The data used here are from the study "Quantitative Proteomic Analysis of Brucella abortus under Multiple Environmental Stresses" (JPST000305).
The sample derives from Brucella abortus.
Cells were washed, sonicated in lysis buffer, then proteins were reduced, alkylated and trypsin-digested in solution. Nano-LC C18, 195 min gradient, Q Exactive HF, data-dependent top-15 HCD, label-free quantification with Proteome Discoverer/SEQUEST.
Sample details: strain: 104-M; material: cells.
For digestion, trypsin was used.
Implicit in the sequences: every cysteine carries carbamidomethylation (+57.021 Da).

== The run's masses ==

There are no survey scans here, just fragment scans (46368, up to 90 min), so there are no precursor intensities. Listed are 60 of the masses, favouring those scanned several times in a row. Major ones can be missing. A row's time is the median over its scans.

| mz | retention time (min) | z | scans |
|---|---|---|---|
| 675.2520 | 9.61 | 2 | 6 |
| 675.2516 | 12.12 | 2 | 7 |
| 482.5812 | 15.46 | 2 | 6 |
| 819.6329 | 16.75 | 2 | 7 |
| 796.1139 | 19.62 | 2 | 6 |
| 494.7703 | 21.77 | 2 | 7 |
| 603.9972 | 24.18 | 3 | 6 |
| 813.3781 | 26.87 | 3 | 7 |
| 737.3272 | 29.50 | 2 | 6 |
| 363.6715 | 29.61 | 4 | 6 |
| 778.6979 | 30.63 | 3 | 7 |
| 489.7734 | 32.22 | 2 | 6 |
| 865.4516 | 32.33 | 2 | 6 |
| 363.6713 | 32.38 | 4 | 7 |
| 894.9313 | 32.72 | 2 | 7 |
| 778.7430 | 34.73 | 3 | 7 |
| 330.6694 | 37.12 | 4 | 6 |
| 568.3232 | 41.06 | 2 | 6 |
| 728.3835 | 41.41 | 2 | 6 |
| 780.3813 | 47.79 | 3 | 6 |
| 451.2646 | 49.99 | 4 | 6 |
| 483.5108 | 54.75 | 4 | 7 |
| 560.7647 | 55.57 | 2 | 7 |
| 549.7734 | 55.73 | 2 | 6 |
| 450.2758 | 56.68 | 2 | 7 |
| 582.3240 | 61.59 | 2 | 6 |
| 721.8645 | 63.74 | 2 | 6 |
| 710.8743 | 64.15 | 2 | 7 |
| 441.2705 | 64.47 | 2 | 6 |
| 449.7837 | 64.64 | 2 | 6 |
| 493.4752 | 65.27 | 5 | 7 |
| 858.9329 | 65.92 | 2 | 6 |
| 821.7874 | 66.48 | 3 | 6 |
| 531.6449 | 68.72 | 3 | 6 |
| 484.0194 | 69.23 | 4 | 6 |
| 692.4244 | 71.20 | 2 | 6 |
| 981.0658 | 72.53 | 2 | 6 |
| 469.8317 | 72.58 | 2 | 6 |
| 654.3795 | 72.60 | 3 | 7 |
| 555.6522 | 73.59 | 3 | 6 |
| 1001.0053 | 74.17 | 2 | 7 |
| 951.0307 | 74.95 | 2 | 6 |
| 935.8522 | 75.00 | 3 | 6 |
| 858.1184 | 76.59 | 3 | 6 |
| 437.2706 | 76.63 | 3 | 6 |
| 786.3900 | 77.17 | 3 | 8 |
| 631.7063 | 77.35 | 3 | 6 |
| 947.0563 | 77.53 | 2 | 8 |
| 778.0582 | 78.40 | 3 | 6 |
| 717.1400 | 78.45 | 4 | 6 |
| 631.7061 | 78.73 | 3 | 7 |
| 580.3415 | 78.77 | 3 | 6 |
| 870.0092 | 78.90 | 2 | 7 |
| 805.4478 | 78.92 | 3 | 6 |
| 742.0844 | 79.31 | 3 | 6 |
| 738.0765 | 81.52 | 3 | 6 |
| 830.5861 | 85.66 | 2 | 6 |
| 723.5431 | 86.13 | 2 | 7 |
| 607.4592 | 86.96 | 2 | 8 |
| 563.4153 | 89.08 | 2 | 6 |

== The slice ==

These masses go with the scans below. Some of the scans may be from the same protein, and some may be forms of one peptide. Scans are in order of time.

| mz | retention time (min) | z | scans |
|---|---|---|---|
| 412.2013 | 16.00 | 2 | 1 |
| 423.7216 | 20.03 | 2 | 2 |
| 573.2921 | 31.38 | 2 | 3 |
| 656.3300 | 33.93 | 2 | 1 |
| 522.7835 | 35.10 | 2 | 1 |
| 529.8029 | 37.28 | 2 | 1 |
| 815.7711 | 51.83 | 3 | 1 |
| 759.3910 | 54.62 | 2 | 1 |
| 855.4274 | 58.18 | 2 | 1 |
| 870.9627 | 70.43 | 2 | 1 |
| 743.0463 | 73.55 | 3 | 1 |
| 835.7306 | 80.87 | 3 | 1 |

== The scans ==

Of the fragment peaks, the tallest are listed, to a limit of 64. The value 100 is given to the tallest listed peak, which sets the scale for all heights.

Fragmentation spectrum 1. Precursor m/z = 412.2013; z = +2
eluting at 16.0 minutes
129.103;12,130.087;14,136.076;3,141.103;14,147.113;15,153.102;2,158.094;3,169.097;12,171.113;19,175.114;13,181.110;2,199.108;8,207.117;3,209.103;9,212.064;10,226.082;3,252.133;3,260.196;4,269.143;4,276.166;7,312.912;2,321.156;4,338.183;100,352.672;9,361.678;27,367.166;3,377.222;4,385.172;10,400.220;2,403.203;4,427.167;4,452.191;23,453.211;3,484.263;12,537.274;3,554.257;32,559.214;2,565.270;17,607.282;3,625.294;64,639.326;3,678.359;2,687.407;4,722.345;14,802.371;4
Suggested sequence: TPATDYR
How sure: secure, 99%
Runners-up: -
From: Outer membrane efflux family protein (BruAb1_0954, Q57DG8)
Matched peaks: y2 338.183; y5 625.294; y4 554.257; y6^2+ 361.678; a2 171.113; internal PA-28 141.103; y6 722.345; internal PA 169.097; internal PATD 385.172; y6-18^2+ 352.672; b2 199.108; y2-17 321.156; immonium Y 136.076; y3 453.211; y1-17 158.094; y5-18 607.282; b3-18 252.133
Probably mixed in: HAQDIIK, 2+, precursor 412.74. Ions: y1 147.113; b2 209.103; y2 260.196; b4 452.191; b5 565.270; b6 678.359; y6 687.407

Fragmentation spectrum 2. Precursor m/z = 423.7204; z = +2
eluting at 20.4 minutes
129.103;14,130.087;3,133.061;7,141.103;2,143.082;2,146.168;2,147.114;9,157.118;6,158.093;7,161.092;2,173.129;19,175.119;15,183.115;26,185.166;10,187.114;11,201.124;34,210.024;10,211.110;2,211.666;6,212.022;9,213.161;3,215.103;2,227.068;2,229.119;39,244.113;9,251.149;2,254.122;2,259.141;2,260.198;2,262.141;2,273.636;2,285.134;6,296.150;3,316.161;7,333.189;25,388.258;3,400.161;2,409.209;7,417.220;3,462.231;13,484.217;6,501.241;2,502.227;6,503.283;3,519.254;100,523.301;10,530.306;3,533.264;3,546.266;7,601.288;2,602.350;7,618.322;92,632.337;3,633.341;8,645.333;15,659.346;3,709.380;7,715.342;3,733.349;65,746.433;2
Suggested sequence: LDVGEGTR
How sure: secure, 99%
Runners-up: -
From: Outer membrane efflux family protein (BruAb1_0954, Q57DG8)
Matched peaks: y5 519.254; y6 618.322; y7 733.349; b2 229.119; a2 201.124; y3 333.189; y1 175.119; y4 462.231; y3-17 316.161; y1-17 158.093; y5-17 502.227; y7-18 715.342; y5-18 501.241; internal DV 215.103; y2-17 259.141; b2-18 211.110

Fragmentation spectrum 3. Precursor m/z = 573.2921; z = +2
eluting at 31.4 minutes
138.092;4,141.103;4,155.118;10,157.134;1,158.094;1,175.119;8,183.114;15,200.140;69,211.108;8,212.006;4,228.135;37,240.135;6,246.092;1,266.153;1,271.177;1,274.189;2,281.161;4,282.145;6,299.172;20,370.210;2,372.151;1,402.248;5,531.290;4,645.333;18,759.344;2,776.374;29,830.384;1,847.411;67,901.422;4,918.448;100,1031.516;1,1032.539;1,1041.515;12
Suggested sequence: NLAAMNEQVR
How sure: secure, 99%
Runners-up: -
From: Outer membrane efflux family protein (BruAb1_0954, Q57DG8)
Matched peaks: y8 918.448; a2 200.140; y7 847.411; b2 228.135; y6 776.374; b3 299.172; y5 645.333; y1 175.119; b2-17 211.108; b3-17 282.145; y3 402.248; y4 531.290; y8-17 901.422; b3-18 281.161; b4 370.210; y6-17 759.344; y2 274.189; a3 271.177; y7-17 830.384; y1-17 158.094; internal NEQ 372.151; internal MN 246.092

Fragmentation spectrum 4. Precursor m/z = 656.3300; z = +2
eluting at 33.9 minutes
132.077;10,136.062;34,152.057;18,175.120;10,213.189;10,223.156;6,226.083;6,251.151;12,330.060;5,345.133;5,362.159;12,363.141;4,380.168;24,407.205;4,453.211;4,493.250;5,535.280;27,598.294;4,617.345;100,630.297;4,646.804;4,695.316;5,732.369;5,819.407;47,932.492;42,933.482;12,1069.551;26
Suggested sequence: NQHLSDPITMR
How sure: secure, 99%
Runners-up: -
From: Ribbon-helix-helix protein CopG domain-containing protein (BruAb1_0431, Q57EV7)
Matched peaks: y5 617.345; y7 819.407; y8 932.492; y9^2+ 535.280; y9 1069.551; b3 380.168; b3-18 362.159; internal HL 251.151; y1 175.120; internal HL-28 223.156; b2-17 226.083; b6 695.316; b4 493.250; y6 732.369; b3-17 363.141; internal HLSD 453.211; y3 407.205

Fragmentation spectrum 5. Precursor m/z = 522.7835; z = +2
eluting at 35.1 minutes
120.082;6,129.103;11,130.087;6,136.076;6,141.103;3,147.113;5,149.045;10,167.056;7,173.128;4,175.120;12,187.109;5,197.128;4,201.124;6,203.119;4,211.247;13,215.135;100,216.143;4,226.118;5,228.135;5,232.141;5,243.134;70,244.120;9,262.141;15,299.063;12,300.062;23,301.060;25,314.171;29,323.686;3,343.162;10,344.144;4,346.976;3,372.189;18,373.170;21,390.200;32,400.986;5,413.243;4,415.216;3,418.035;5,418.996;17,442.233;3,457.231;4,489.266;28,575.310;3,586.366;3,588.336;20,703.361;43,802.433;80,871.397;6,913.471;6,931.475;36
Suggested sequence: IEVDVVQDK
How sure: secure, 99%
Runners-up: -
From: Outer membrane efflux family protein (BruAb1_0954, Q57DG8)
Matched peaks: y7 802.433; b2 243.134; y6 703.361; y8 931.475; y3 390.200; internal VDV 314.171; y4 489.266; y3-17 373.170; y5 588.336; y3-18 372.189; y2 262.141; y1-18 129.103; internal VQD 343.162; y8-18 913.471; y1-17 130.087; internal VQ 228.135; y1 147.113; internal VDVV 413.243; internal EVD 344.144; b4 457.231; internal DVVQ 442.233

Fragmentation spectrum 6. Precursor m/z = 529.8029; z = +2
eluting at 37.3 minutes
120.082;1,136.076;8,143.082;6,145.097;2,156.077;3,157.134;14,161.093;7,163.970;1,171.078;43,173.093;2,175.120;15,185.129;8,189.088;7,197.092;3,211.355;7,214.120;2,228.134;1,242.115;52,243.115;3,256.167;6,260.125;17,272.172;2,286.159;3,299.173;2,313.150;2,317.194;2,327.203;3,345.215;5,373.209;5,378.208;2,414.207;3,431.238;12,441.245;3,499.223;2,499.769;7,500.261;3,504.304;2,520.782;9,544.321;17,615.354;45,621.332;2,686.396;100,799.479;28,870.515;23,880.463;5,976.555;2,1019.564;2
Suggested sequence: STAIAALNAAR
How sure: secure, 99%
Runners-up: -
From: Outer membrane efflux family protein (BruAb1_0954, Q57DG8)
Matched peaks: y7 686.396; b3-18 242.115; y6 615.354; b2-18 171.078; y8 799.479; y9 870.515; y5 544.321; b3 260.125; y1 175.120; internal AI-28 157.134; y4 431.238; internal AI 185.129; b2 189.088; a2 161.093; internal AA 143.082; internal AIA 256.167; a4 345.215; b4 373.209; internal AIAA 327.203; y4-17 414.207; y3 317.194; internal ALN 299.173; internal TA 173.093; internal TA-28 145.097; internal LN 228.134

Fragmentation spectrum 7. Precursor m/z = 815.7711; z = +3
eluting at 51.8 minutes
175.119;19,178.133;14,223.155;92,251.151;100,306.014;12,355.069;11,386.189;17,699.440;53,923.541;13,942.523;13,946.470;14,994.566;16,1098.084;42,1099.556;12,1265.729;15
Suggested sequence: HLPQSPSQAYASALASHPGILATK
How sure: probable, 90%
Runners-up: -
From: Outer membrane efflux family protein (BruAb1_0954, Q57DG8)
Matched peaks: b2 251.151; a2 223.155; y7 699.440; y22^2+ 1098.084; y10 994.566; y13 1265.729; b9 946.470; y9 923.541; b22^2+ 1099.556

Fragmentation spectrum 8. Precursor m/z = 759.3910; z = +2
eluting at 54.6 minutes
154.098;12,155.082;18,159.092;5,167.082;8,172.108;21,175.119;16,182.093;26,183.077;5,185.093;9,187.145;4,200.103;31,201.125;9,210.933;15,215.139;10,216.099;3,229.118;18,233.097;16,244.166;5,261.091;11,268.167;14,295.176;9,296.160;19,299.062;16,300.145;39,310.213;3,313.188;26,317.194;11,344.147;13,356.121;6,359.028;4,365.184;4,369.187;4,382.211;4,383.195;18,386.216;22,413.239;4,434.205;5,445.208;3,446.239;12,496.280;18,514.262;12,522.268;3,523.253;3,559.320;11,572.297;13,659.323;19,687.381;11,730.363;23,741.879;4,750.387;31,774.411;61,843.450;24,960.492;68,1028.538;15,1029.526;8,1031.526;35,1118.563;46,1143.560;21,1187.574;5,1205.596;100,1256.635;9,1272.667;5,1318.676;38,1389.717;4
Suggested sequence: QAISSAWSQLEAAR
How sure: secure, 99%
Runners-up: -
From: Outer membrane efflux family protein (BruAb1_0954, Q57DG8)
Matched peaks: y11 1205.596; y8 960.492; y7 774.411; y10 1118.563; y12 1318.676; y9 1031.526; b2 200.103; parent-18^2+ 750.387; b3 313.188; b2-18 182.093; a2 172.108; b3-17 296.160; b4-17 383.195; y1 175.119; y4 446.239; y6 687.381; y5 559.320; y3 317.194; b3-18 295.176; internal IS 201.125; immonium W 159.092; y11-18 1187.574; b2-17 183.077; b4-18 382.211; y13 1389.717; internal SQ 216.099

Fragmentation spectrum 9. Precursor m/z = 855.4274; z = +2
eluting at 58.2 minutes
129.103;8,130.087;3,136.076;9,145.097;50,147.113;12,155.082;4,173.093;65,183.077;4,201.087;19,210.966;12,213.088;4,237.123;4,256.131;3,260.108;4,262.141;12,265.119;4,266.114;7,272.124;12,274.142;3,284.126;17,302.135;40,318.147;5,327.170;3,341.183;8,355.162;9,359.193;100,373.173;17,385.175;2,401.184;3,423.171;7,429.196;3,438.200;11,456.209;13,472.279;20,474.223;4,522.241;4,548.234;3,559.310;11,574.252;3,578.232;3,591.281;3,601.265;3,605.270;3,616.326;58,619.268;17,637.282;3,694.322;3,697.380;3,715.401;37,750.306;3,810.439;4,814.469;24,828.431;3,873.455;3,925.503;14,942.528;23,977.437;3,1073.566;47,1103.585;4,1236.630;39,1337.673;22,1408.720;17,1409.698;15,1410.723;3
Suggested sequence: TAEATYMQVVGSLPDK
How sure: secure, 99%
Runners-up: -
From: Outer membrane efflux family protein (BruAb1_0954, Q57DG8)
Matched peaks: y3 359.193; b2 173.093; y6 616.326; a2 145.097; y10 1073.566; b3 302.135; y11 1236.630; y7 715.401; y8 814.469; y9 942.528; y12 1337.673; y4 472.279; internal AE 201.087; y13 1408.720; b3-18 284.126; b6-18 619.268; b4 373.173; y9-17 925.503; b5-18 456.209; internal AEA 272.124; y2 262.141; y1 147.113; y5 559.310; b4-18 355.162; immonium Y 136.076; y1-18 129.103; y3-18 341.183; internal YMQ 423.171; b5 474.223; b2-18 155.082; internal MQ 260.108; internal YMQV 522.241; internal PD 213.088; internal TY 265.119; internal TY-28 237.123; internal AE-18 183.077; b6 637.282; b9-18 977.437; y1-17 130.087; a3 274.142

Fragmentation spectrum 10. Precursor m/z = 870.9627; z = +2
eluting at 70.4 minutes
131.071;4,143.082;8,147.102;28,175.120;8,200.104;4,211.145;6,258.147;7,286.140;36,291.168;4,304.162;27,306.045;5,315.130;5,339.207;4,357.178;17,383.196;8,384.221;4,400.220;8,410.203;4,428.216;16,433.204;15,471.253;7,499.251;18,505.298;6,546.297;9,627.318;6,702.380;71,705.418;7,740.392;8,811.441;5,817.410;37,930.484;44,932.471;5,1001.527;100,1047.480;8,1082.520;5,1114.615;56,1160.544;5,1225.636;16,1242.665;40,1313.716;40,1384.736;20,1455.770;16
Suggested sequence: DGIAAAQLALDGVIEER
How sure: secure, 99%
Runners-up: -
From: Outer membrane efflux family protein (BruAb1_0954, Q57DG8)
Matched peaks: y9 1001.527; y6 702.380; y10 1114.615; y8 930.484; y12 1313.716; y11 1242.665; y7 817.410; b3 286.140; y2 304.162; y13 1384.736; b6 499.251; b4 357.178; b5 428.216; y14 1455.770; y11-17 1225.636; y3 433.204; y4 546.297; internal AA 143.082; y1 175.120; b8 740.392; a5 400.220; a3 258.147; a6 471.253; b7 627.318; b9 811.441; b5-18 410.203; internal AQ 200.104

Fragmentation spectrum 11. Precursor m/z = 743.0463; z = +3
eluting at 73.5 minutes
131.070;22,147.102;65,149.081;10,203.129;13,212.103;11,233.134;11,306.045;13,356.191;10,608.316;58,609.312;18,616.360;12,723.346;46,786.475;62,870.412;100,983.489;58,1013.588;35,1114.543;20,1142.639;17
Suggested sequence: TTGTVGIQLNQMLFDGFQTR
How sure: probable, 90%
Runners-up: -
From: Outer membrane efflux family protein (BruAb1_0954, Q57DG8)
Matched peaks: y7 870.412; y8 983.489; y5 608.316; y6 723.346; y9 1114.543; internal QLN 356.191

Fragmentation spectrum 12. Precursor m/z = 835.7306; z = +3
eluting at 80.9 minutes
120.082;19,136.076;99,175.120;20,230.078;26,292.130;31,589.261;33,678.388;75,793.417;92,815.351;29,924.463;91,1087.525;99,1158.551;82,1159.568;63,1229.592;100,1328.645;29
Suggested sequence: NDEQNTLYQAVAAYMDVYQLR
How sure: secure, 99%
Runners-up: -
From: Outer membrane efflux family protein (BruAb1_0954, Q57DG8)
Matched peaks: y10 1229.592; y8 1087.525; immonium Y 136.076; y6 793.417; y7 924.463; y9 1158.551; y5 678.388; internal YQ 292.130; b7 815.351; y11 1328.645; b2 230.078; y1 175.120

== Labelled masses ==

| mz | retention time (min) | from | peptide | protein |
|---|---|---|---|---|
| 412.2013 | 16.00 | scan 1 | TPATDYR | Outer membrane efflux family protein (Q57DG8) |
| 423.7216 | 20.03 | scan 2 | LDVGEGTR | Outer membrane efflux family protein (Q57DG8) |
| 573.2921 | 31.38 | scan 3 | NLAAMNEQVR | Outer membrane efflux family protein (Q57DG8) |
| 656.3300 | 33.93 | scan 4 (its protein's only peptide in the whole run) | NQHLSDPITMR | Ribbon-helix-helix protein CopG domain-containing protein (Q57EV7) (rests on one peptide) |
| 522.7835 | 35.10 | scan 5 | IEVDVVQDK | Outer membrane efflux family protein (Q57DG8) |
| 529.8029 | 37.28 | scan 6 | STAIAALNAAR | Outer membrane efflux family protein (Q57DG8) |
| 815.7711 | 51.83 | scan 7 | HLPQSPSQAYASALASHPGILATK | Outer membrane efflux family protein (Q57DG8) |
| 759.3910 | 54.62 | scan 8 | QAISSAWSQLEAAR | Outer membrane efflux family protein (Q57DG8) |
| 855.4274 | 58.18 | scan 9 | TAEATYMQVVGSLPDK | Outer membrane efflux family protein (Q57DG8) |
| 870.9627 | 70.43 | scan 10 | DGIAAAQLALDGVIEER | Outer membrane efflux family protein (Q57DG8) |
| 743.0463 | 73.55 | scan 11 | TTGTVGIQLNQMLFDGFQTR | Outer membrane efflux family protein (Q57DG8) |
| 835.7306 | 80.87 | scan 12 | NDEQNTLYQAVAAYMDVYQLR | Outer membrane efflux family protein (Q57DG8) |

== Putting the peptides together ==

- Scans 1, 2, 3, 5, 6, 7, 8, 9, 10, 11 and 12: 11 peptides of Outer membrane efflux family protein (BruAb1_0954, Q57DG8). These scans cover residues 84-110, 129-149, 158-167, 173-180, 191-201, 206-221, 230-253, 329-337, 340-353 and 361-377 of its 456 residues.